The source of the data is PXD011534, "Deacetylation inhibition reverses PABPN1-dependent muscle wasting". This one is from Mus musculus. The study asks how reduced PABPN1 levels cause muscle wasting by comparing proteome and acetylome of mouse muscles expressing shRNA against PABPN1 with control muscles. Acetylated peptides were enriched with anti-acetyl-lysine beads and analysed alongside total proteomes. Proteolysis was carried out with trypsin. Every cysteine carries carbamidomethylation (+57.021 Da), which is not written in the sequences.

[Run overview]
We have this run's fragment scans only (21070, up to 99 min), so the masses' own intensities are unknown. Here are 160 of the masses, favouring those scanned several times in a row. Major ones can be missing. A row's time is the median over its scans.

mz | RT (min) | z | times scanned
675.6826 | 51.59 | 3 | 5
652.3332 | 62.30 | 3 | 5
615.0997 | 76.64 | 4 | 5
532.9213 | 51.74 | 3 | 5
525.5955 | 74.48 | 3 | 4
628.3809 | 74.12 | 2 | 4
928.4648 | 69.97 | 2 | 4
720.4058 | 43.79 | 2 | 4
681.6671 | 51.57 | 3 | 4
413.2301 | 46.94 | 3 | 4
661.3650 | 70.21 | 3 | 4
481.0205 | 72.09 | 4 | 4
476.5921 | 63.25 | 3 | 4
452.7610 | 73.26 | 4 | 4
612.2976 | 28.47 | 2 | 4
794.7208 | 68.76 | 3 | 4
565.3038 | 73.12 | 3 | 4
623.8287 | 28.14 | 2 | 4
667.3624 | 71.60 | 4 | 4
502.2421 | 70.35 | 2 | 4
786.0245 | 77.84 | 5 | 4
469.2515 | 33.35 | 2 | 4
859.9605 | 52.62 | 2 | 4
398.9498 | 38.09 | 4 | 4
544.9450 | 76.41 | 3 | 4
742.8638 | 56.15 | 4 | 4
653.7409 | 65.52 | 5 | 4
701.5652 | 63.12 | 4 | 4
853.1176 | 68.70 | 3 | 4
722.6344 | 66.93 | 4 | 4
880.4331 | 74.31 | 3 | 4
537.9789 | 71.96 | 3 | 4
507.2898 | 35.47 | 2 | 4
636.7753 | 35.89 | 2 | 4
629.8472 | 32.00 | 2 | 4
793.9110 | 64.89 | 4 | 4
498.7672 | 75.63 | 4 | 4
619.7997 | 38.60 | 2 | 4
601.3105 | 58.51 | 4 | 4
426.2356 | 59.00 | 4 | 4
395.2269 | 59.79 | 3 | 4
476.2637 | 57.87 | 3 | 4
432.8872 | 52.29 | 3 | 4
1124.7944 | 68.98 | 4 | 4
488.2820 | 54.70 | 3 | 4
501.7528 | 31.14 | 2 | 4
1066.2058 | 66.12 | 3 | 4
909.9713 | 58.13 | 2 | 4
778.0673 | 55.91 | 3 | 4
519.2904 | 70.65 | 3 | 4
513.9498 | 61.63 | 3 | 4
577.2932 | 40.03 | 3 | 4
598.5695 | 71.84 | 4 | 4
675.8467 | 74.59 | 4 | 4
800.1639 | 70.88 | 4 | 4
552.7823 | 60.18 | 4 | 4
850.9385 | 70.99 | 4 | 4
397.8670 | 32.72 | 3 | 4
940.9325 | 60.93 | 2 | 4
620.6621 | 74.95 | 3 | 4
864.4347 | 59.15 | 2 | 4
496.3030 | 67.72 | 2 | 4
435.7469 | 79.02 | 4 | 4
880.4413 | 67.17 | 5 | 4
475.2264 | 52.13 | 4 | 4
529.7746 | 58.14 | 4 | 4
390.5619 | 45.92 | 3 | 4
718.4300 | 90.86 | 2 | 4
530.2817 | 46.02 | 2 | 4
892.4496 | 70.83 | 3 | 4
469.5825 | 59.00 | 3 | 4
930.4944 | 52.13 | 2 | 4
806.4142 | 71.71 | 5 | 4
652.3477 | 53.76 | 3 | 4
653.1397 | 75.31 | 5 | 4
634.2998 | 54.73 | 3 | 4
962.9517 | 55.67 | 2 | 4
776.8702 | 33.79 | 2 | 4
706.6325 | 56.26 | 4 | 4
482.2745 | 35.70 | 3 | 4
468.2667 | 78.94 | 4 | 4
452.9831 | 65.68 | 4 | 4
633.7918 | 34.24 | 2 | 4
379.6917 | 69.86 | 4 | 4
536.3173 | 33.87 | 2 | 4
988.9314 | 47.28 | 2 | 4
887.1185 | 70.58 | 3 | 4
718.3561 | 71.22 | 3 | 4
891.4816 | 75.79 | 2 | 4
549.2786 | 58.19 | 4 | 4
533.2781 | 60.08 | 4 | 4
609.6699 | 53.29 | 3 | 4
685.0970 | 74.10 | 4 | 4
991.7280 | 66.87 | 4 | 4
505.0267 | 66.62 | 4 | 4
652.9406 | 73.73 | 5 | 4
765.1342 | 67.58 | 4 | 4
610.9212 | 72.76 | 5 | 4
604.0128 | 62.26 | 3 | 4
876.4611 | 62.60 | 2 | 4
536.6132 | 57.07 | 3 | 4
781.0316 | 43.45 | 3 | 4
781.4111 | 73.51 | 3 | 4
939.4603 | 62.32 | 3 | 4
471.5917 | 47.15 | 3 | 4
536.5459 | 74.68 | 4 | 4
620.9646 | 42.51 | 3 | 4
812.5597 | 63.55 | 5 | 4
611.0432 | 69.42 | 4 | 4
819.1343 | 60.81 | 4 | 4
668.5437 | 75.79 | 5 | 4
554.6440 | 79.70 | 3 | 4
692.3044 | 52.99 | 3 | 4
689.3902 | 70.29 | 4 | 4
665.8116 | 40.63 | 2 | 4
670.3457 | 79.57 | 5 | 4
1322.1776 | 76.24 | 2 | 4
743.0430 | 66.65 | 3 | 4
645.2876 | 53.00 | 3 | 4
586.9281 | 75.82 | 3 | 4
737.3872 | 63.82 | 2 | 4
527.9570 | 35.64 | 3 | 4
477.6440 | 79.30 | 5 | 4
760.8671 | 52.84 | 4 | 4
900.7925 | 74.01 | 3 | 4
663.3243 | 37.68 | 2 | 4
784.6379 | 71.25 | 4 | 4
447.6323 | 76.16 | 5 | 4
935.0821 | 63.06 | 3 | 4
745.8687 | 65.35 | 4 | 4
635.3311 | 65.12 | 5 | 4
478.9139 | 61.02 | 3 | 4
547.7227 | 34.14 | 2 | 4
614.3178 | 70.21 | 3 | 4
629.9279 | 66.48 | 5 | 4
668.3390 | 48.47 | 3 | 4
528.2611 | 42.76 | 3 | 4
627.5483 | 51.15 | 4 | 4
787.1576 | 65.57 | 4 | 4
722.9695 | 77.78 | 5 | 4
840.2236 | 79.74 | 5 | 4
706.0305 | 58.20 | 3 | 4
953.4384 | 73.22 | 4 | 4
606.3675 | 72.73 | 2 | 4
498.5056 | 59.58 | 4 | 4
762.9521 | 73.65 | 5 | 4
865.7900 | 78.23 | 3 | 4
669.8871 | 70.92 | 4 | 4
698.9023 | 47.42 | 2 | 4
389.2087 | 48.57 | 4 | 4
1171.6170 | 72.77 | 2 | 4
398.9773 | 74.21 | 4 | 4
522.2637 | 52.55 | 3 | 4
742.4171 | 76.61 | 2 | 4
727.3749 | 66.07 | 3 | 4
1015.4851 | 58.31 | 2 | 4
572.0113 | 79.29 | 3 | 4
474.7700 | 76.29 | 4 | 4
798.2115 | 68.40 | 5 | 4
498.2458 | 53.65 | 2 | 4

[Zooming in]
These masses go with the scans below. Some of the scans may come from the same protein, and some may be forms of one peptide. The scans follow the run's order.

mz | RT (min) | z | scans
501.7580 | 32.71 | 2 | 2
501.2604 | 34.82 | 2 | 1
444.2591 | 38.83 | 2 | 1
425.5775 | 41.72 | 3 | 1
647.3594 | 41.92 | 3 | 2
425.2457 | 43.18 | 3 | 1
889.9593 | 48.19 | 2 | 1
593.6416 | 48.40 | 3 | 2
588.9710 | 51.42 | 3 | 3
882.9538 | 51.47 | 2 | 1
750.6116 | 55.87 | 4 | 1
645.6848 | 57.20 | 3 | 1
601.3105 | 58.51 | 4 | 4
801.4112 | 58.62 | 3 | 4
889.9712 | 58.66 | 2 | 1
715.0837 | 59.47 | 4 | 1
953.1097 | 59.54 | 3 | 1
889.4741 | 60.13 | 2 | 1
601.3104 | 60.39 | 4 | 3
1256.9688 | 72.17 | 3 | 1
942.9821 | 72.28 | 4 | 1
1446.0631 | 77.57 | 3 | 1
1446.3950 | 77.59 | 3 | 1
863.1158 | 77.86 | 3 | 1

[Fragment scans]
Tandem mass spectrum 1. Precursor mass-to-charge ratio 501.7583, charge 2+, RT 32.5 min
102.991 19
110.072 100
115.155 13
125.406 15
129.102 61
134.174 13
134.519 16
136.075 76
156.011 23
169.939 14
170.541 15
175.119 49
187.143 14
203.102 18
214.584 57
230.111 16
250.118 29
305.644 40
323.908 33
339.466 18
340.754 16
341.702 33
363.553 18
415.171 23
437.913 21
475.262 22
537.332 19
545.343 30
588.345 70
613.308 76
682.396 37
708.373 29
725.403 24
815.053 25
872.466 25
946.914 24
What each peak is: y(1)+ +R at 175.119; y(3)+ +EK(+43.01) at 475.262; y(4)+ +I at 588.345; y(5)+ +H at 725.403; b(3)+ +NYH at 415.171; y(5)-NH3+ at 708.373; a(2)+ at 250.118; immonium H at 110.072; immonium Y at 136.075
Matches:
  NYHIEK(+43.01)R [high]
Source protein: Titin (Ttn, A2ASS6)

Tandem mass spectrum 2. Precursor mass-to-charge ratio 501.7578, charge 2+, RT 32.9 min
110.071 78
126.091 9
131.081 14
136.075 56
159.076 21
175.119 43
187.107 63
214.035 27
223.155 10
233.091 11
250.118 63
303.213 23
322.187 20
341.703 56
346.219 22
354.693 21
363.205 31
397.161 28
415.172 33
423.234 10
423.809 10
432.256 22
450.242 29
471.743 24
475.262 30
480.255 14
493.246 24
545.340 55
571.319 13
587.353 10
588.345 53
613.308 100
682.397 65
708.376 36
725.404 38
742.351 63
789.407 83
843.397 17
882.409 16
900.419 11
Same precursor as scan 1 and at about the same time. Shared peaks include scan 1's b(3)+, y(1)+, y(3)+, y(4)+ and y(5)+.
What each peak is: y(1)+ +R at 175.119; y(2)+ +K(+43.01) at 346.219; y(3)+ +E at 475.262; y(4)+ +I at 588.345; y(5)+ +H at 725.404; y(5)++ at 363.205; b(3)+ +NYH at 415.172; y(4)-NH3+ at 571.319; y(5)-NH3+ at 708.376; y(5)-NH3++ at 354.693; b(3)-H2O+ at 397.161; a(2)+ at 250.118; prec-NH3++ at 493.246; immonium H at 110.071; immonium Y at 136.075
Matches:
  NYHIEK(+43.01)R [high]
Source protein: Titin (Ttn, A2ASS6)

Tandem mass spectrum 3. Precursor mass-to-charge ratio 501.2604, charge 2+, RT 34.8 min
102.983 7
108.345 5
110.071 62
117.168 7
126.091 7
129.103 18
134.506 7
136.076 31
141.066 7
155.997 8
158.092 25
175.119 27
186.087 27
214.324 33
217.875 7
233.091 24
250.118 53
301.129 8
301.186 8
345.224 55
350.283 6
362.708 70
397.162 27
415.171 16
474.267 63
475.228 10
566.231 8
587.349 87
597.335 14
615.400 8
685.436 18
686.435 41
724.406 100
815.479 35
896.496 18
Compared with scan 2, the neutral mass is about 0.99 Da lighter. Recurring here: that scan's b(3)+ and y(1)+. Shifted by that mass, divided by the ion's charge: scan 2's y(2)+ to 345.224, y(3)+ to 474.267, y(4)+ to 587.349, y(5)+ to 724.406, y(5)++ to 362.708.
What each peak is: y(1)+ +R at 175.119; y(2)+ +K(+42.01) at 345.224; y(3)+ +E at 474.267; y(4)+ +I at 587.349; y(5)+ +H at 724.406; y(5)++ at 362.708; b(3)+ +NYH at 415.171; y(1)-NH3+ at 158.092; b(3)-H2O+ at 397.162; a(2)+ at 250.118; int(YH) at 301.129; immonium H at 110.071; immonium K(ac)-NH3 at 126.091; immonium Y at 136.076
Matches:
  NYHIEK(+42.01)R [very high]
Source protein: Titin (Ttn, A2ASS6)

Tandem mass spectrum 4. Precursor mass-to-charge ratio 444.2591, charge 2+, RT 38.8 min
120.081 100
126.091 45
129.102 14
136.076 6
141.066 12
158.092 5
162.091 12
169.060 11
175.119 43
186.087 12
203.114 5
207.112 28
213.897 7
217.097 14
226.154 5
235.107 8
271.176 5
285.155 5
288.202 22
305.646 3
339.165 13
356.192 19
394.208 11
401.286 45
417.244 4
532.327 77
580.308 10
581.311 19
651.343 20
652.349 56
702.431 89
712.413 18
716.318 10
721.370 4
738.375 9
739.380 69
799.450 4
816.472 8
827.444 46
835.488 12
What each peak is: y(1)+ +R at 175.119; y(2)+ +I at 288.202; y(3)+ +I at 401.286; y(4)+ +M at 532.327; y(5)+ +K(+42.01) at 702.431; y(6)+ +N at 816.472; b(2)+ +AN at 186.087; b(3)+ +K(+42.01) at 356.192; y(2)-NH3+ at 271.176; y(6)-NH3+ at 799.450; b(2)-NH3+ at 169.060; b(3)-NH3+ at 339.165; a(2)+ at 158.092; immonium K(ac)-NH3 at 126.091
Matches:
  ANK(+42.01)MIIR [very high]
Source protein: Titin (Ttn, A2ASS6)
Likely interfering peptide: FSAYLER [z=2] - b(2)+ at 235.107; y(3)+ at 417.244; y(4)+ at 580.308; y(5)+ at 651.343; y(6)+ at 738.375

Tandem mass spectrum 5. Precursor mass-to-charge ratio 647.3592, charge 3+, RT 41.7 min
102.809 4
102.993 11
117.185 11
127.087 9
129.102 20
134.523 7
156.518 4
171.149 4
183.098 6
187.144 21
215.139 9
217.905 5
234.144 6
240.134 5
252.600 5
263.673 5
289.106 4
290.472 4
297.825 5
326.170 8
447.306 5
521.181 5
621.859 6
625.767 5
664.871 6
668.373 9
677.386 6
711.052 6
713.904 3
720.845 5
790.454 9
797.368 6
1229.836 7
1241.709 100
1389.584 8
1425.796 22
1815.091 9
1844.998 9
What each peak is: y(2)+ +SK at 234.144; y(7)+ at 677.386; y(12)+ at 1241.709; y(13)++ +S at 664.871; y(14)+ +P at 1425.796; b(2)+ +IT at 215.139; y(1)-H2O+ at 129.102; b(3)-H2O+ at 326.170; a(2)+ at 187.144
Matches:
  ITEK(+42.01)PSPPEKLGVTSVSK picked at isotope +1 [high]
Source protein: Titin (Ttn, A2ASS6)

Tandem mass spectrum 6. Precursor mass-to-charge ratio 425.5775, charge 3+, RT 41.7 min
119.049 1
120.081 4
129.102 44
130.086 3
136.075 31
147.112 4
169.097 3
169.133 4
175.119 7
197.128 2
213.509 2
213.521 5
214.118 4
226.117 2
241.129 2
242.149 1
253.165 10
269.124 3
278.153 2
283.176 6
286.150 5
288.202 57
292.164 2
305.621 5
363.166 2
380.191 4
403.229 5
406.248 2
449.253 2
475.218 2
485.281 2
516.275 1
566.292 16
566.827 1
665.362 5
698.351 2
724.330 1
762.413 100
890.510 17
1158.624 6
What each peak is: y(1)+ +R at 175.119; y(2)+ +L at 288.202; y(3)+ +D at 403.229; y(4)+ +Y at 566.292; y(5)+ +V at 665.362; y(6)+ +P at 762.413; y(7)+ +K at 890.510; b(2)+ +VN at 214.118; int(PV-CO) at 169.133; int(PV) at 197.128; int(PVYD) at 475.218; immonium Y at 136.075
Matches:
  VNK(+42.01)KPVYDLR picked at isotope +1 [high]
Source protein: Titin (Ttn, A2ASS6)

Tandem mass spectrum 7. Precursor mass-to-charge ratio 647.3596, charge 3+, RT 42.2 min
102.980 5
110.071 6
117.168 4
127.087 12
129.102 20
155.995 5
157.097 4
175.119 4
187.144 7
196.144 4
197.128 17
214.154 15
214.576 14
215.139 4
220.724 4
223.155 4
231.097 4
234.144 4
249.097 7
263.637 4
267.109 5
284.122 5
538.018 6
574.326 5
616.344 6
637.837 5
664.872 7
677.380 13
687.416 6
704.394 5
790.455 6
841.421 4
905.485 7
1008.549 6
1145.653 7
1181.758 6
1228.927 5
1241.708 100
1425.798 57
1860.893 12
What each peak is: y(2)+ +SK at 234.144; y(7)+ at 677.380; y(8)+ +L at 790.455; y(12)+ at 1241.708; y(13)++ +S at 664.872; y(14)+ +P at 1425.798; b(2)+ +IT at 215.139; y(1)-H2O+ at 129.102; y(14)-H2O++ at 704.394; b(2)-H2O+ at 197.128; a(2)+ at 187.144; int(GV) at 157.097; int(TE) at 231.097
Matches:
  ITEK(+42.01)PSPPEKLGVTSVSK picked at isotope +1 [high]
Source protein: Titin (Ttn, A2ASS6)

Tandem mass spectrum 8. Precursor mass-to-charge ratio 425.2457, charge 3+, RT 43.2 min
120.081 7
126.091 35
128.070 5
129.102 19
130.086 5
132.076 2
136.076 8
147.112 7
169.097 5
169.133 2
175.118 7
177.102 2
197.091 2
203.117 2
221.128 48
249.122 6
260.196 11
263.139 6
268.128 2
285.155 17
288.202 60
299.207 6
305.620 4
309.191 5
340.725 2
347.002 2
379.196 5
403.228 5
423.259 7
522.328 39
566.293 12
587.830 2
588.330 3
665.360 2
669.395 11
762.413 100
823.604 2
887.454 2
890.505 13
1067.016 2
What each peak is: y(1)+ +R at 175.118; y(2)+ +L at 288.202; y(3)+ +D at 403.228; y(4)+ +Y at 566.293; y(5)+ +V at 665.360; y(6)+ +P at 762.413; y(7)+ +K at 890.505; y(9)++ +NK(+42.01) at 587.830; b(2)-NH3+ at 197.091; int(VY) at 263.139; int(NK(+42.01)) at 285.155; int(K(+42.01)K) at 299.207; immonium K(ac)-NH3 at 126.091; immonium Y at 136.076
Matches:
  VNK(+42.01)KPVYDLR [high]
Source protein: Titin (Ttn, A2ASS6)

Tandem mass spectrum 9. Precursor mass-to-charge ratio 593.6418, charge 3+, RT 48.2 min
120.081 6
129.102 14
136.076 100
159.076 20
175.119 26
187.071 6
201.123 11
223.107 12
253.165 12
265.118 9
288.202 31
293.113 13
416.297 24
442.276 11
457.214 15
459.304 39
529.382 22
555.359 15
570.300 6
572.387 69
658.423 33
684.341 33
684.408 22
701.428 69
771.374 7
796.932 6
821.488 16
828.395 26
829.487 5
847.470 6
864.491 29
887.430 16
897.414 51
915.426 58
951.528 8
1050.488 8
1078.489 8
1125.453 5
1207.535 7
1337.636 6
What each peak is: y(1)+ +R at 175.119; y(2)+ +L at 288.202; y(3)+ +K(+43.01) at 459.304; y(4)+ +L at 572.387; y(5)+ +E at 701.428; y(6)+ +Y at 864.491; y(7)+ +S at 951.528; y(13)++ at 796.932; b(2)+ +DA at 187.071; b(4)+ +NR at 457.214; b(5)+ +L at 570.300; b(6)+ +N at 684.341; b(7)+ +S at 771.374; b(8)+ +G at 828.395; b(9)+ +S at 915.426; b(10)+ +Y at 1078.489; b(11)+ +E at 1207.535; y(3)-NH3+ at 442.276; y(4)-NH3+ at 555.359; y(5)-NH3+ at 684.408; y(6)-NH3+ at 847.470; b(9)-H2O+ at 897.414; a(2)+ at 159.076; a(9)+ at 887.430; a(10)+ at 1050.488; int(YE-CO) at 265.118; int(YE) at 293.113; immonium Y at 136.076
Matches:
  DANRLNSGSYELK(+43.01)LR [high]
Source protein: Titin (Ttn, A2ASS6)

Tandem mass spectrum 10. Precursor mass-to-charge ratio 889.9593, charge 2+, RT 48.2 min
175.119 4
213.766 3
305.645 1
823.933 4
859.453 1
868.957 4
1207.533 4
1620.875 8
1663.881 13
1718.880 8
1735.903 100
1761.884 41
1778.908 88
What each peak is: y(1)+ +R at 175.119; y(14)+ at 1663.881; b(11)+ at 1207.533; y(14)-NH3++ at 823.933; prec+ at 1778.908
Matches:
  DANRLNSGSYELK(+43.01)LR [very low]
Source protein: Titin (Ttn, A2ASS6), if the peptide is right

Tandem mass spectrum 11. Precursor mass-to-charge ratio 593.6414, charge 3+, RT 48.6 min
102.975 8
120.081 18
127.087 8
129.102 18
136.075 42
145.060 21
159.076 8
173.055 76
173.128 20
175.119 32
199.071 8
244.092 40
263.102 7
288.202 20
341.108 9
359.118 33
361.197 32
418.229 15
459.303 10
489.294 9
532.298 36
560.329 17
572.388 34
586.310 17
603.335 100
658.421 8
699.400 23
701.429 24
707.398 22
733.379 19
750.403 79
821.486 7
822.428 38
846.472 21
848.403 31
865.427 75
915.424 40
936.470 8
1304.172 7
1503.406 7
What each peak is: y(1)+ +R at 175.119; y(2)+ +L at 288.202; y(3)+ +K(+43.01) at 459.303; y(4)+ +L at 572.388; y(5)+ +E at 701.429; b(9)+ at 915.424; a(2)+ at 159.076; immonium Y at 136.075
Matches:
  DANRLNSGSYELK(+43.01)LR [low]
Source protein: Titin (Ttn, A2ASS6), if the peptide is right

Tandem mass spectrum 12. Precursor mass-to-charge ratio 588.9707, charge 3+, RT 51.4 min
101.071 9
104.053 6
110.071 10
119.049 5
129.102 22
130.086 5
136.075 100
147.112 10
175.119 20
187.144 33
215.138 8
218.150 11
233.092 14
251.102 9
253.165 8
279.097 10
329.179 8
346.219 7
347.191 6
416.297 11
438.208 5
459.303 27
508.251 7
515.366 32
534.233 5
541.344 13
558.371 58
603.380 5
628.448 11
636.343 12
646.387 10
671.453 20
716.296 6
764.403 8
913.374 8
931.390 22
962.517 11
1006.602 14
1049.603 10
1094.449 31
What each peak is: y(1)+ +R at 175.119; y(2)+ +K(+43.01) at 346.219; y(3)+ +L at 459.303; y(4)+ +V at 558.371; y(5)+ +I at 671.453; y(8)+ +TNY at 1049.603; b(2)+ +YD at 279.097; b(7)+ at 716.296; b(9)+ +TN at 931.390; b(10)+ +Y at 1094.449; y(4)-NH3+ at 541.344; b(9)-H2O+ at 913.374; a(2)+ at 251.102; immonium H at 110.071; immonium Y at 136.075
Matches:
  YDGGSHVTNYIVLK(+43.01)R [high]
Source protein: Titin (Ttn, A2ASS6)

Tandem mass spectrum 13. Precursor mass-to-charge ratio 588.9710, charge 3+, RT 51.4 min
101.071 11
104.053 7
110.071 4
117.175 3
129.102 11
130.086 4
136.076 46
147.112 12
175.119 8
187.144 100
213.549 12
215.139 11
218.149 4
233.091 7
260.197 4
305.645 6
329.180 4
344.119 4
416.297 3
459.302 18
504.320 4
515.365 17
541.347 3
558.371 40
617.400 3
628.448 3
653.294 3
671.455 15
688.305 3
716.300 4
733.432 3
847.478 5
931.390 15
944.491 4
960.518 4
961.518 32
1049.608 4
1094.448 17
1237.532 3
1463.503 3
What each peak is: y(1)+ +R at 175.119; y(3)+ +LK(+43.01) at 459.302; y(4)+ +V at 558.371; y(5)+ +I at 671.455; y(8)+ +TNY at 1049.608; b(7)+ at 716.300; b(9)+ +TN at 931.390; b(10)+ +Y at 1094.448; y(4)-NH3+ at 541.347; a(7)+ at 688.305; immonium H at 110.071; immonium Y at 136.076
Matches:
  YDGGSHVTNYIVLK(+43.01)R [low]
Source protein: Titin (Ttn, A2ASS6), if the peptide is right

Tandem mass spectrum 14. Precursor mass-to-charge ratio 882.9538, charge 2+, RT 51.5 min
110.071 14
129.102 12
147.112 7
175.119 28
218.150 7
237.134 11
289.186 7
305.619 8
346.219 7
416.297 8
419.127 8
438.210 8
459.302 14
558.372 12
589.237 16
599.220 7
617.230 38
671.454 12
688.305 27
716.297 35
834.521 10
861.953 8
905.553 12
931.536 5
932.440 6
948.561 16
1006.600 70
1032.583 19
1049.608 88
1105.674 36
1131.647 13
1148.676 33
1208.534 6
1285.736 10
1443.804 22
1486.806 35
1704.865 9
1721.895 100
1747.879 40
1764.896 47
The same neutral mass as scan 12, in a different charge state and at about the same time. Shared peaks include that scan's b(7)+, y(1)+, y(2)+, y(3)+, y(4)+, y(5)+ and y(8)+.
What each peak is: y(1)+ +R at 175.119; y(2)+ +K(+43.01) at 346.219; y(3)+ +L at 459.302; y(4)+ +V at 558.372; y(5)+ +I at 671.454; y(6)+ +Y at 834.521; y(7)+ +N at 948.561; y(8)+ +T at 1049.608; y(9)+ +V at 1148.676; y(10)+ +H at 1285.736; y(13)+ +GGS at 1486.806; b(6)+ at 617.230; b(7)+ +V at 716.297; y(7)-NH3+ at 931.536; y(8)-NH3+ at 1032.583; y(9)-NH3+ at 1131.647; b(6)-H2O+ at 599.220; a(6)+ at 589.237; a(7)+ at 688.305; prec+ at 1764.896; int(HV) at 237.134; immonium H at 110.071
Matches:
  YDGGSHVTNYIVLK(+43.01)R [high]
Source protein: Titin (Ttn, A2ASS6)

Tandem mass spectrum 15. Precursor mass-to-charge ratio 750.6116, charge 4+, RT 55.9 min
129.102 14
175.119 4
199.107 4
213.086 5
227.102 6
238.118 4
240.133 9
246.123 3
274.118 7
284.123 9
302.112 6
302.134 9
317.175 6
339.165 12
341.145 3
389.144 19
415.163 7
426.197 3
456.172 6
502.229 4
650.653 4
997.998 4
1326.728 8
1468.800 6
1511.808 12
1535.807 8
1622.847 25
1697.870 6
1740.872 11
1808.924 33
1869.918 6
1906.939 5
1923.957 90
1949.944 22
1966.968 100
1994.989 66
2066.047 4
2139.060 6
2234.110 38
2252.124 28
What each peak is: y(1)+ +R at 175.119; y(10)+ at 1326.728; y(13)+ +GGA at 1511.808; y(15)+ +ND at 1740.872; y(16)+ +E at 1869.918; y(17)+ +P at 1966.968; y(18)+ +V at 2066.047; b(3)+ +ETA at 302.134; y(17)-NH3+ at 1949.944; b(2)-H2O+ at 213.086; b(3)-H2O+ at 284.123; b(4)-H2O+ at 415.163; int(PEN) at 341.145; int(SWD) at 389.144; int(PEND) at 456.172; int(LSWD) at 502.229
Matches:
  ETAMLSWDVPENDGGAPVK(+43.01)NYHIEKR [very low]
  ETAMLSWDVPENDGGAPVKNYHIEK(+43.01)R [very low]
Too few site-determining ions to place the modification firmly.
Source protein: Titin (Ttn, A2ASS6), if the peptide is right

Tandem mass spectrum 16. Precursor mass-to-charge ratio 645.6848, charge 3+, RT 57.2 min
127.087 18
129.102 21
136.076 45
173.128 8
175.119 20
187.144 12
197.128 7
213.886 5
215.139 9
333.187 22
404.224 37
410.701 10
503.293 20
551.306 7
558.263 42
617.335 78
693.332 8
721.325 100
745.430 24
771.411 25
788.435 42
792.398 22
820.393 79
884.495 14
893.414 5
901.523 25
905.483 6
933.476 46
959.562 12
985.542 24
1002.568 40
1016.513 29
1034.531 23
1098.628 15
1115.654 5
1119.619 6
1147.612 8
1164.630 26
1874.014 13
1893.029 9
What each peak is: y(1)+ +R at 175.119; y(3)+ +GT at 333.187; y(4)+ +A at 404.224; y(5)+ +V at 503.293; y(6)+ +N at 617.335; y(7)+ +K(+43.01) at 788.435; y(8)+ +L at 901.523; y(9)+ +T at 1002.568; y(10)+ +L at 1115.654; b(5)+ at 558.263; b(6)+ +Y at 721.325; b(7)+ +V at 820.393; b(7)++ at 410.701; b(8)+ +L at 933.476; b(9)+ +T at 1034.531; b(10)+ +L at 1147.612; y(7)-NH3+ at 771.411; y(8)-NH3+ at 884.495; y(9)-NH3+ at 985.542; y(10)-NH3+ at 1098.628; b(9)-H2O+ at 1016.513; a(6)+ at 693.332; a(7)+ at 792.398; a(8)+ at 905.483; a(10)+ at 1119.619; int(LT-CO) at 187.144; int(LT-H2O) at 197.128; int(LT) at 215.139; immonium Y at 136.076
Matches:
  RDTGQYVLTLK(+43.01)NVAGTR [high]
Source protein: Titin (Ttn, A2ASS6)

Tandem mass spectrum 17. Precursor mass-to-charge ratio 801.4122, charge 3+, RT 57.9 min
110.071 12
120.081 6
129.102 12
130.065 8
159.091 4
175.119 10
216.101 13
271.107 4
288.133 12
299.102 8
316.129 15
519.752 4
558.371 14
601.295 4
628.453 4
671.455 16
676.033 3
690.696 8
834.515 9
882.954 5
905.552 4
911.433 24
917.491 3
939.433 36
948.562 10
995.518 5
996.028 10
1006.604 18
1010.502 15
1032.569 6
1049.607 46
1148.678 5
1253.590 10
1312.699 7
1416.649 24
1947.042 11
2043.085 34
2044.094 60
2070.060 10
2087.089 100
Relative to scan 14, this peptide measures about 637.32 Da heavier. Recurring here: scan 14's y(1)+, y(4)+, y(5)+, y(6)+, y(7)+, y(8)+ and y(9)+.
What each peak is: y(1)+ +R at 175.119; y(4)+ +VLK(+43.01) at 558.371; y(5)+ +I at 671.455; y(6)+ +Y at 834.515; y(7)+ +N at 948.562; y(8)+ +T at 1049.607; y(9)+ +V at 1148.678; y(15)++ at 882.954; y(17)++ +PK at 995.518; y(18)+ +P at 2087.089; b(2)+ +WE at 316.129; y(18)-NH3+ at 2070.060; a(2)+ at 288.133; int(PPKYD) at 601.295; immonium H at 110.071; immonium W at 159.091; y(17)++ 13C at 996.028
Matches:
  WEPPKYDGGSHVTNYIVLK(+43.01)R [high]
Source protein: Titin (Ttn, A2ASS6)

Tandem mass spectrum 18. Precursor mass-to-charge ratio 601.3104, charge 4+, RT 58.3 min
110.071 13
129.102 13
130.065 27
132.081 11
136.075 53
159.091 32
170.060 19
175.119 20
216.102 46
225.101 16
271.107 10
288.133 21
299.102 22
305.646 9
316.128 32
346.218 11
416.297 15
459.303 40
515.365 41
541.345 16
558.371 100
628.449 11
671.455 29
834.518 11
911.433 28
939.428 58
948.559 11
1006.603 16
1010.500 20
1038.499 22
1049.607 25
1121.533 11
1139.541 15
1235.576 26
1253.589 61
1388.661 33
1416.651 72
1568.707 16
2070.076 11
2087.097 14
What each peak is: y(1)+ +R at 175.119; y(2)+ +K(+43.01) at 346.218; y(3)+ +L at 459.303; y(4)+ +V at 558.371; y(5)+ +I at 671.455; y(6)+ +Y at 834.518; y(7)+ +N at 948.559; y(8)+ +T at 1049.607; y(18)+ at 2087.097; b(2)+ +WE at 316.128; b(14)+ at 1568.707; y(4)-NH3+ at 541.345; y(18)-NH3+ at 2070.076; a(2)+ at 288.133; immonium H at 110.071; immonium Y at 136.075; immonium W at 159.091
Matches:
  WEPPKYDGGSHVTNYIVLK(+43.01)R [low]
Source protein: Titin (Ttn, A2ASS6), if the peptide is right

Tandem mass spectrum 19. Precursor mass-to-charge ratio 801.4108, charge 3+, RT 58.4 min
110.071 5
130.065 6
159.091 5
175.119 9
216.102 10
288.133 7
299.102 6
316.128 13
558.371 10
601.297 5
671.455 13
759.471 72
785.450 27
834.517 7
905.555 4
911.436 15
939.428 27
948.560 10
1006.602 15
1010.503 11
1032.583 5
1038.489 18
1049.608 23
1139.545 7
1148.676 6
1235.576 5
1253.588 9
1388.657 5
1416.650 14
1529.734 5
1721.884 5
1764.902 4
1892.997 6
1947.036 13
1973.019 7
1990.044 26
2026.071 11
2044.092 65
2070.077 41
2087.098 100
What each peak is: -
Matches: none found

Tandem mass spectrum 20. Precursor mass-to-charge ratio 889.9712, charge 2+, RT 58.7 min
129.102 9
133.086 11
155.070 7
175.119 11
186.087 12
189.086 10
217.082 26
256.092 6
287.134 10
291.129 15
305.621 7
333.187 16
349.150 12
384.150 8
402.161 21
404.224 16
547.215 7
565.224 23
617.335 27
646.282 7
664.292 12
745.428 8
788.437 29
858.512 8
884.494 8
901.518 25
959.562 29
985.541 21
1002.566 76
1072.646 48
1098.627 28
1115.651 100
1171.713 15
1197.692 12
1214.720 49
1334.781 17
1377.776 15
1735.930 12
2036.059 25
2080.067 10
Compared with scan 16, this peptide measures about 156.10 Da lighter. The peaks in common include scan 16's y(1)+, y(3)+, y(4)+, y(6)+, y(7)+, y(8)+, y(9)+ and y(10)+. Moved by the same mass: scan 16's b(5)+ to 402.161 (b(4)+ here), b(6)+ to 565.224 (b(5)+ here), b(7)+ to 664.292 (b(6)+ here).
What each peak is: y(1)+ +R at 175.119; y(3)+ +GT at 333.187; y(4)+ +A at 404.224; y(6)+ +NV at 617.335; y(7)+ +K(+43.01) at 788.437; y(8)+ +L at 901.518; y(9)+ +T at 1002.566; y(10)+ +L at 1115.651; y(11)+ +V at 1214.720; y(12)+ +Y at 1377.776; b(2)+ +DT at 217.082; b(4)+ +GQ at 402.161; b(5)+ +Y at 565.224; b(6)+ +V at 664.292; y(8)-NH3+ at 884.494; y(9)-NH3+ at 985.541; y(10)-NH3+ at 1098.627; y(11)-NH3+ at 1197.692; b(3)-H2O+ at 256.092; b(4)-H2O+ at 384.150; b(5)-H2O+ at 547.215; b(6)-H2O+ at 646.282; a(2)+ at 189.086; int(GQ) at 186.087; int(TGQ) at 287.134; int(GQY) at 349.150
Matches:
  DTGQYVLTLK(+43.01)NVAGTR [high]
Source protein: Titin (Ttn, A2ASS6)

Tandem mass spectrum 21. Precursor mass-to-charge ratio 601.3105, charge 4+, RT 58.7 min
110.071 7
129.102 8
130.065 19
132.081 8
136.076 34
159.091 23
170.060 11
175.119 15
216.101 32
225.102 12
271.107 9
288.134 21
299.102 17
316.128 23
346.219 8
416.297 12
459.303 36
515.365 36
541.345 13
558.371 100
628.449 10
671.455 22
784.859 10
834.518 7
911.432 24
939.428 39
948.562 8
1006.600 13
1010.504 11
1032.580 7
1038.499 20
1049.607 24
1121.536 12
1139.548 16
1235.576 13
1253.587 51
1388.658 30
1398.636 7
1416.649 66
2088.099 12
What each peak is: y(1)+ +R at 175.119; y(2)+ +K(+43.01) at 346.219; y(3)+ +L at 459.303; y(4)+ +V at 558.371; y(5)+ +I at 671.455; y(6)+ +Y at 834.518; y(7)+ +N at 948.562; y(8)+ +T at 1049.607; b(2)+ +WE at 316.128; b(14)++ at 784.859; y(4)-NH3+ at 541.345; y(8)-NH3+ at 1032.580; a(2)+ at 288.134; immonium H at 110.071; immonium Y at 136.076; immonium W at 159.091
Matches:
  WEPPKYDGGSHVTNYIVLK(+43.01)R [low]
Source protein: Titin (Ttn, A2ASS6), if the peptide is right

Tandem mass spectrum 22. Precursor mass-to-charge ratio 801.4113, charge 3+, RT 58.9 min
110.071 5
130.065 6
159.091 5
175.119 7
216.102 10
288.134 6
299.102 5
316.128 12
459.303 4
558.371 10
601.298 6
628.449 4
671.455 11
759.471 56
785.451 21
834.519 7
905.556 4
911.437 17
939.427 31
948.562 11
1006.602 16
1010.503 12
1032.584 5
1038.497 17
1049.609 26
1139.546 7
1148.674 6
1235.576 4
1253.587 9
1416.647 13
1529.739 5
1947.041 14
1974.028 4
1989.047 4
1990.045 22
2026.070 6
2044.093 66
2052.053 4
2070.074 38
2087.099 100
What each peak is: -
Matches: no peptide assigned

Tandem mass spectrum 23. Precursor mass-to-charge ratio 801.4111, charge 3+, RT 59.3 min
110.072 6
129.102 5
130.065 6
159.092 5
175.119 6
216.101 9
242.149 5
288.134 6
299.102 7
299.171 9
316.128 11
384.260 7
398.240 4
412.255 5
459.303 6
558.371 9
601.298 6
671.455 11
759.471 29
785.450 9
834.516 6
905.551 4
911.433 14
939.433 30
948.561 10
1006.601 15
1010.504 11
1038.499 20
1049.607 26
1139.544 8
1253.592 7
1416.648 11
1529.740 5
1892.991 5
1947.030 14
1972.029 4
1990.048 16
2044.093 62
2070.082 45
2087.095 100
Same precursor as scan 17. The peaks in common include scan 17's b(2)+, y(1)+, y(4)+, y(5)+, y(6)+, y(7)+, y(8)+ and y(18)+.
What each peak is: y(1)+ +R at 175.119; y(3)+ +LK(+43.01) at 459.303; y(4)+ +V at 558.371; y(5)+ +I at 671.455; y(6)+ +Y at 834.516; y(7)+ +N at 948.561; y(8)+ +T at 1049.607; y(16)+ at 1892.991; y(17)+ +P at 1990.048; y(18)+ +P at 2087.095; b(2)+ +WE at 316.128; y(17)-H2O+ at 1972.029; y(18)-NH3+ at 2070.082; a(2)+ at 288.134; int(VLK(+43.01)) at 384.260; int(PPKYD) at 601.298; immonium H at 110.072; immonium W at 159.092
Matches:
  WEPPKYDGGSHVTNYIVLK(+43.01)R [high]
Source protein: Titin (Ttn, A2ASS6)

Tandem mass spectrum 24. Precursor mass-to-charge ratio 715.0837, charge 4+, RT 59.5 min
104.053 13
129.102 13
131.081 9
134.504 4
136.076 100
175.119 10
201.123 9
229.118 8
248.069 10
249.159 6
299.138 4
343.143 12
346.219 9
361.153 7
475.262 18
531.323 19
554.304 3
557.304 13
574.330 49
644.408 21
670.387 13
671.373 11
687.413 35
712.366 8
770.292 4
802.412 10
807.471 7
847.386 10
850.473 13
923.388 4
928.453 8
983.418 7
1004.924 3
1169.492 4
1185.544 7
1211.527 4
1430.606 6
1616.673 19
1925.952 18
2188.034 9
What each peak is: y(1)+ +R at 175.119; y(2)+ +K(+43.01) at 346.219; y(3)+ +E at 475.262; y(4)+ +V at 574.330; y(5)+ +I at 687.413; y(6)+ +Y at 850.473; b(2)+ +CS at 248.069; b(3)+ +L at 361.153; b(7)+ at 847.386; b(13)+ at 1430.606; b(15)+ +AD at 1616.673; y(4)-NH3+ at 557.304; y(5)-NH3+ at 670.387; b(3)-H2O+ at 343.143; int(SL) at 201.123; int(DI) at 229.118; immonium Y at 136.076
Matches:
  CSLSWGRPQEDGGADIDYYIVEK(+43.01)R [low]
Source protein: Titin (Ttn, A2ASS6), if the peptide is right

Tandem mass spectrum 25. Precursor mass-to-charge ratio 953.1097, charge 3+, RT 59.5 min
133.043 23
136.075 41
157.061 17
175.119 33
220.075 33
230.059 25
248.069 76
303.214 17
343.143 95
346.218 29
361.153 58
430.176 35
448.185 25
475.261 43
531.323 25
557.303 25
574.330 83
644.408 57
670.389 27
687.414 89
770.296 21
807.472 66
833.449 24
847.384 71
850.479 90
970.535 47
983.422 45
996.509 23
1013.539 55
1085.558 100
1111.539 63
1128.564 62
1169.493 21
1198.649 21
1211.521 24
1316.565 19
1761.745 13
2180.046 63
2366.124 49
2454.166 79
What each peak is: y(1)+ +R at 175.119; y(2)+ +K(+43.01) at 346.218; y(3)+ +E at 475.261; y(4)+ +V at 574.330; y(5)+ +I at 687.414; y(6)+ +Y at 850.479; y(7)+ +Y at 1013.539; y(8)+ +D at 1128.564; b(2)+ +CS at 248.069; b(3)+ +L at 361.153; b(4)+ +S at 448.185; b(7)+ +WGR at 847.384; b(11)+ at 1316.565; y(4)-NH3+ at 557.303; y(5)-NH3+ at 670.389; y(6)-NH3+ at 833.449; y(7)-NH3+ at 996.509; y(8)-NH3+ at 1111.539; b(2)-H2O+ at 230.059; b(3)-H2O+ at 343.143; b(4)-H2O+ at 430.176; a(1)+ at 133.043; a(2)+ at 220.075; immonium Y at 136.075
Matches:
  CSLSWGRPQEDGGADIDYYIVEK(+43.01)R [high]
Source protein: Titin (Ttn, A2ASS6)

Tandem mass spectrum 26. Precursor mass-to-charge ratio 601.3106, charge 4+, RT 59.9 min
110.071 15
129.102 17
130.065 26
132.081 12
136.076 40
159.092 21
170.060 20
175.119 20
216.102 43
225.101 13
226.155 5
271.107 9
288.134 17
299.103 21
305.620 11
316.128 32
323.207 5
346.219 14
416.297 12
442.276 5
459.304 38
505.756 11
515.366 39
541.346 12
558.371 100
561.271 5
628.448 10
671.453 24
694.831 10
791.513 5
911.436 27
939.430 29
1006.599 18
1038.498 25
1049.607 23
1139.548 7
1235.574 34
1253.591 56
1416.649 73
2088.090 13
What each peak is: y(1)+ +R at 175.119; y(3)+ +LK at 416.297; y(4)+ +V at 515.366; y(5)+ +I at 628.448; y(6)+ +Y at 791.513; y(8)+ +TN at 1006.599; b(2)+ +WE at 316.128; a(2)+ at 288.134; immonium H at 110.071; immonium Y at 136.076; immonium W at 159.092
Matches:
  WEPPK(+42.01)YDGGSHVTNYIVLKR picked at isotope +1 [high]
Source protein: Titin (Ttn, A2ASS6)

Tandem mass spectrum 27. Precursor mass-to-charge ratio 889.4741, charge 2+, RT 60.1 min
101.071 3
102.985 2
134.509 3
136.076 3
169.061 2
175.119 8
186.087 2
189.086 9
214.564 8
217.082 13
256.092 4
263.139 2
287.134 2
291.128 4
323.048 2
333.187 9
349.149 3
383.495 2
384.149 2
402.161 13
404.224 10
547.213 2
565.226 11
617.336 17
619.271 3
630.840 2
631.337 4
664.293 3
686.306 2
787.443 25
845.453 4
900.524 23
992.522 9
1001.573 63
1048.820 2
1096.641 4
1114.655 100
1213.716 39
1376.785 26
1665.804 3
Compared with scan 20, the neutral mass is about 0.99 Da lighter. Shared peaks include scan 20's b(2)+, b(4)+, b(5)+, b(6)+, y(1)+, y(3)+, y(4)+ and y(6)+. Shifted by that mass: that scan's y(7)+ to 787.443, y(8)+ to 900.524, y(9)+ to 1001.573, y(10)+ to 1114.655, y(11)+ to 1213.716.
What each peak is: y(1)+ +R at 175.119; y(3)+ +GT at 333.187; y(4)+ +A at 404.224; y(6)+ +NV at 617.336; y(7)+ +K(+42.01) at 787.443; y(8)+ +L at 900.524; y(9)+ +T at 1001.573; y(10)+ +L at 1114.655; y(11)+ +V at 1213.716; y(12)+ +Y at 1376.785; b(2)+ +DT at 217.082; b(4)+ +GQ at 402.161; b(5)+ +Y at 565.226; b(6)+ +V at 664.293; y(10)-H2O+ at 1096.641; b(3)-H2O+ at 256.092; b(4)-H2O+ at 384.149; b(5)-H2O+ at 547.213; a(2)+ at 189.086; int(GQ) at 186.087; int(YV) at 263.139; int(TGQ) at 287.134; int(GQY) at 349.149; immonium Q at 101.071; immonium Y at 136.076
Matches:
  DTGQYVLTLK(+42.01)NVAGTR [very high]
Source protein: Titin (Ttn, A2ASS6)

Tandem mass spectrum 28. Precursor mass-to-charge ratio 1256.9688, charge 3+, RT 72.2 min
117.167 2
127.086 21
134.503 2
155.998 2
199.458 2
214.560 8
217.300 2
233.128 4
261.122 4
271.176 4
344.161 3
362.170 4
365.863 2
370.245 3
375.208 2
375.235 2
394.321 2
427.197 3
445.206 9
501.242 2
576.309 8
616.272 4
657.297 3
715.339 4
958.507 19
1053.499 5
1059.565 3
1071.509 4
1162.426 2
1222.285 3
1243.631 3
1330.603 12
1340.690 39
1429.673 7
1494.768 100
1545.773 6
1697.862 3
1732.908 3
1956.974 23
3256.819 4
What each peak is: y(3)+ +VTR at 375.235; y(5)+ +SN at 576.309; y(8)+ +PWV at 958.507; y(11)+ +PST at 1243.631; y(12)+ +P at 1340.690; y(14)+ +PG at 1494.768; y(18)+ at 1956.974; b(6)+ at 657.297; b(10)+ at 1071.509; b(11)++ +C at 616.272; b(12)+ +V at 1330.603; b(13)+ +V at 1429.673; b(13)++ at 715.339; b(10)-H2O+ at 1053.499; int(PY-CO) at 233.128; int(PY) at 261.122; int(PYT-H2O) at 344.161; int(PYT) at 362.170
Matches:
  FGISDHIDSVCVVVK(+42.01)LPYTTPGPPSTPWVSNVTR picked at isotope +1 [high]
Source protein: Titin (Ttn, A2ASS6)

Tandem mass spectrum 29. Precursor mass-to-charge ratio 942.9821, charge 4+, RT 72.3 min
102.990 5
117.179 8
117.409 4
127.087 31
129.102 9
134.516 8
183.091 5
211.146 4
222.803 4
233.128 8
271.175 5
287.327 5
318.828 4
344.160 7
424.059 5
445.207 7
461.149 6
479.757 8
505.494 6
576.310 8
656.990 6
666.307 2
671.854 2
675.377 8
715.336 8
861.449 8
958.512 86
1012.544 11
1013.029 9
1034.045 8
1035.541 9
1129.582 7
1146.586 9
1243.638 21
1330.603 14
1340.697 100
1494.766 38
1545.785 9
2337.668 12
What each peak is: y(5)+ at 576.310; y(6)+ +V at 675.377; y(7)+ +W at 861.449; y(8)+ +P at 958.512; y(8)++ at 479.757; y(10)+ +ST at 1146.586; y(11)+ +P at 1243.638; y(12)+ +P at 1340.697; y(14)+ +PG at 1494.766; y(19)++ at 1035.541; b(12)+ at 1330.603; b(13)++ +V at 715.336; int(LP) at 211.146
Matches:
  FGISDHIDSVCVVVK(+42.01)LPYTTPGPPSTPWVSNVTR picked at isotope +1 [high]
Source protein: Titin (Ttn, A2ASS6)

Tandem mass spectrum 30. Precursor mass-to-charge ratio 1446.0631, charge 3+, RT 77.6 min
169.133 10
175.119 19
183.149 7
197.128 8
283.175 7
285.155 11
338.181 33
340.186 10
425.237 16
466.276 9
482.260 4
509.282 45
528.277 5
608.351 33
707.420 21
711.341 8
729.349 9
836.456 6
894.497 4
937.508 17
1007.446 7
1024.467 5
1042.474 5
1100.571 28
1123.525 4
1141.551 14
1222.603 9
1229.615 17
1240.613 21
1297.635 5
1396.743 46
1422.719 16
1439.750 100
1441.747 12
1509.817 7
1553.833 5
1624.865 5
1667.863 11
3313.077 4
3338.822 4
What each peak is: y(1)+ +R at 175.119; y(2)+ +Y at 338.181; b(3)+ +NAV at 285.155; b(6)+ +GSV at 528.277; b(8)+ +SN at 729.349; b(11)+ +PSE at 1042.474; b(12)+ +V at 1141.551; b(13)+ +V at 1240.613; b(14)+ +G at 1297.635; b(8)-H2O+ at 711.341; b(11)-H2O+ at 1024.467; b(12)-H2O+ at 1123.525; b(13)-H2O+ at 1222.603; int(PLE) at 340.186; int(PVID) at 425.237
Matches:
  NAVGSVSNPSEVVGPITCIDSYGGPVIDLPLEYTEVVK(+42.01)YR [low]
Source protein: Titin (Ttn, A2ASS6), if the peptide is right

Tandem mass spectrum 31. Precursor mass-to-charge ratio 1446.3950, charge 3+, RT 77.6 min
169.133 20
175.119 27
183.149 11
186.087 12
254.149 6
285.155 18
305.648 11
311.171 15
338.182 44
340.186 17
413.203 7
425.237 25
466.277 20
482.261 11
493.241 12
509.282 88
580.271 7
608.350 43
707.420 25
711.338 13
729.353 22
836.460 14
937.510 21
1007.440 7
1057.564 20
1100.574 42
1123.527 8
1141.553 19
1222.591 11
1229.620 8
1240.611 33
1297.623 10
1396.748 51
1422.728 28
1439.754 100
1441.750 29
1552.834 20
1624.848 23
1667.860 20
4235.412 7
What each peak is: y(1)+ +R at 175.119; y(2)+ +Y at 338.182; y(3)+ +K(+43.01) at 509.282; y(4)+ +V at 608.350; y(5)+ +V at 707.420; y(6)+ +E at 836.460; y(7)+ +T at 937.510; y(8)+ +Y at 1100.574; y(9)+ +E at 1229.620; y(11)+ +PL at 1439.754; y(12)+ +L at 1552.834; y(13)+ +D at 1667.860; b(2)+ +NA at 186.087; b(3)+ +V at 285.155; b(8)+ at 729.353; b(12)+ at 1141.553; b(13)+ +V at 1240.611; y(11)-NH3+ at 1422.728; b(8)-H2O+ at 711.338; b(12)-H2O+ at 1123.527; int(VGP) at 254.149; int(GGPV) at 311.171; int(PLE) at 340.186; int(PSEV) at 413.203; int(PVID) at 425.237
Matches:
  NAVGSVSNPSEVVGPITCIDSYGGPVIDLPLEYTEVVK(+43.01)YR [low]
Source protein: Titin (Ttn, A2ASS6), if the peptide is right

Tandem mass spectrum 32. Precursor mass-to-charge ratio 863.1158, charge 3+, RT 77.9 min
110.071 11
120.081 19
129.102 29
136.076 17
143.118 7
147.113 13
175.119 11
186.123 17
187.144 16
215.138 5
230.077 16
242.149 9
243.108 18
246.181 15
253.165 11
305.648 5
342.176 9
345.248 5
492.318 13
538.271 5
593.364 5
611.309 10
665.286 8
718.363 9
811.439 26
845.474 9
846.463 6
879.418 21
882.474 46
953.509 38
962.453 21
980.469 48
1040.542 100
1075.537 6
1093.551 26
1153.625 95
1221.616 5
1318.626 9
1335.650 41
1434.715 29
What each peak is: y(1)+ +K at 147.113; y(2)+ +V at 246.181; y(3)+ +V at 345.248; y(4)+ +F at 492.318; y(5)+ +T at 593.364; y(7)+ +SM at 811.439; y(8)+ +A at 882.474; y(9)+ +A at 953.509; y(10)+ +S at 1040.542; y(11)+ +L at 1153.625; b(2)+ +ND at 230.077; b(6)+ at 665.286; b(8)+ +TL at 879.418; b(9)+ +T at 980.469; b(10)+ +I at 1093.551; b(11)+ +Q at 1221.616; b(11)++ at 611.309; b(12)+ +N at 1335.650; b(13)+ +V at 1434.715; y(1)-H2O+ at 129.102; b(9)-H2O+ at 962.453; b(10)-H2O+ at 1075.537; b(10)-H2O++ at 538.271; b(12)-NH3+ at 1318.626; int(GK) at 186.123; int(TL-CO) at 187.144; int(TL) at 215.138; int(IQ) at 242.149; int(QN) at 243.108; int(QNV) at 342.176; immonium F at 120.081; immonium Y at 136.076
Matches:
  NDSGKYTLTIQNVLSAASMTFVVK [very high]
Source protein: Titin (Ttn, A2ASS6)

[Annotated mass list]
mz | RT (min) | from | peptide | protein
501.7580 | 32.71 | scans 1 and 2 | NYHIEK(+43.01)R | Ttn
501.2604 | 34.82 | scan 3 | NYHIEK(+42.01)R | Ttn
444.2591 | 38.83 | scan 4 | ANK(+42.01)MIIR | Ttn
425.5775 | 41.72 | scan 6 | VNK(+42.01)KPVYDLR picked at isotope +1 | Ttn
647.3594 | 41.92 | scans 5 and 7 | ITEK(+42.01)PSPPEKLGVTSVSK picked at isotope +1 | Ttn
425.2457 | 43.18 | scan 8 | VNK(+42.01)KPVYDLR | Ttn
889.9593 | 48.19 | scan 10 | DANRLNSGSYELK(+43.01)LR (only a guess) | Ttn, if the peptide is right
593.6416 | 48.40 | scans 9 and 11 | DANRLNSGSYELK(+43.01)LR | Ttn
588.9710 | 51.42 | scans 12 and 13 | YDGGSHVTNYIVLK(+43.01)R | Ttn
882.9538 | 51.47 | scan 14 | YDGGSHVTNYIVLK(+43.01)R | Ttn
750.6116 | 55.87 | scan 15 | ETAMLSWDVPENDGGAPVK(+43.01)NYHIEKR (only a guess) | Ttn, if the peptide is right
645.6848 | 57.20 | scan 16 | RDTGQYVLTLK(+43.01)NVAGTR | Ttn
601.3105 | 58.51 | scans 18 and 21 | WEPPKYDGGSHVTNYIVLK(+43.01)R (only a guess) | Ttn, if the peptide is right
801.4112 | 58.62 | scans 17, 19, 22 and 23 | WEPPKYDGGSHVTNYIVLK(+43.01)R | Ttn
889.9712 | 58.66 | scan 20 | DTGQYVLTLK(+43.01)NVAGTR | Ttn
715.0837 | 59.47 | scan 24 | CSLSWGRPQEDGGADIDYYIVEK(+43.01)R (only a guess) | Ttn, if the peptide is right
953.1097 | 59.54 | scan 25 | CSLSWGRPQEDGGADIDYYIVEK(+43.01)R | Ttn
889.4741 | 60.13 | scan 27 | DTGQYVLTLK(+42.01)NVAGTR | Ttn
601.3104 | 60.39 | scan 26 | WEPPK(+42.01)YDGGSHVTNYIVLKR picked at isotope +1 | Ttn
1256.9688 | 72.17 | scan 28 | FGISDHIDSVCVVVK(+42.01)LPYTTPGPPSTPWVSNVTR picked at isotope +1 | Ttn
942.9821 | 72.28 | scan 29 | FGISDHIDSVCVVVK(+42.01)LPYTTPGPPSTPWVSNVTR picked at isotope +1 | Ttn
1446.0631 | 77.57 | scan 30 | NAVGSVSNPSEVVGPITCIDSYGGPVIDLPLEYTEVVK(+42.01)YR (uncertain) | Ttn, if the peptide is right
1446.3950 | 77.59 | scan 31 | NAVGSVSNPSEVVGPITCIDSYGGPVIDLPLEYTEVVK(+43.01)YR (only a guess) | Ttn, if the peptide is right
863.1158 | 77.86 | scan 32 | NDSGKYTLTIQNVLSAASMTFVVK | Ttn

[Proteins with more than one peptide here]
- Scans 1, 2, 3, 4, 5, 6, 7, 8, 9, 12, 14, 16, 17, 20, 23, 25, 26, 27, 28, 29 and 32: 12 peptides of Titin (Ttn, A2ASS6). These scans cover residues 27644-27660, 27689-27712, 27821-27830, 28039-28062, 28100-28106, 28160-28177, 28380-28399, 28439-28472, 28508-28514 and 28723-28737 of its 35213 residues. Scans 10, 11, 13, 15, 18, 21, 24, 30 and 31 may belong here too.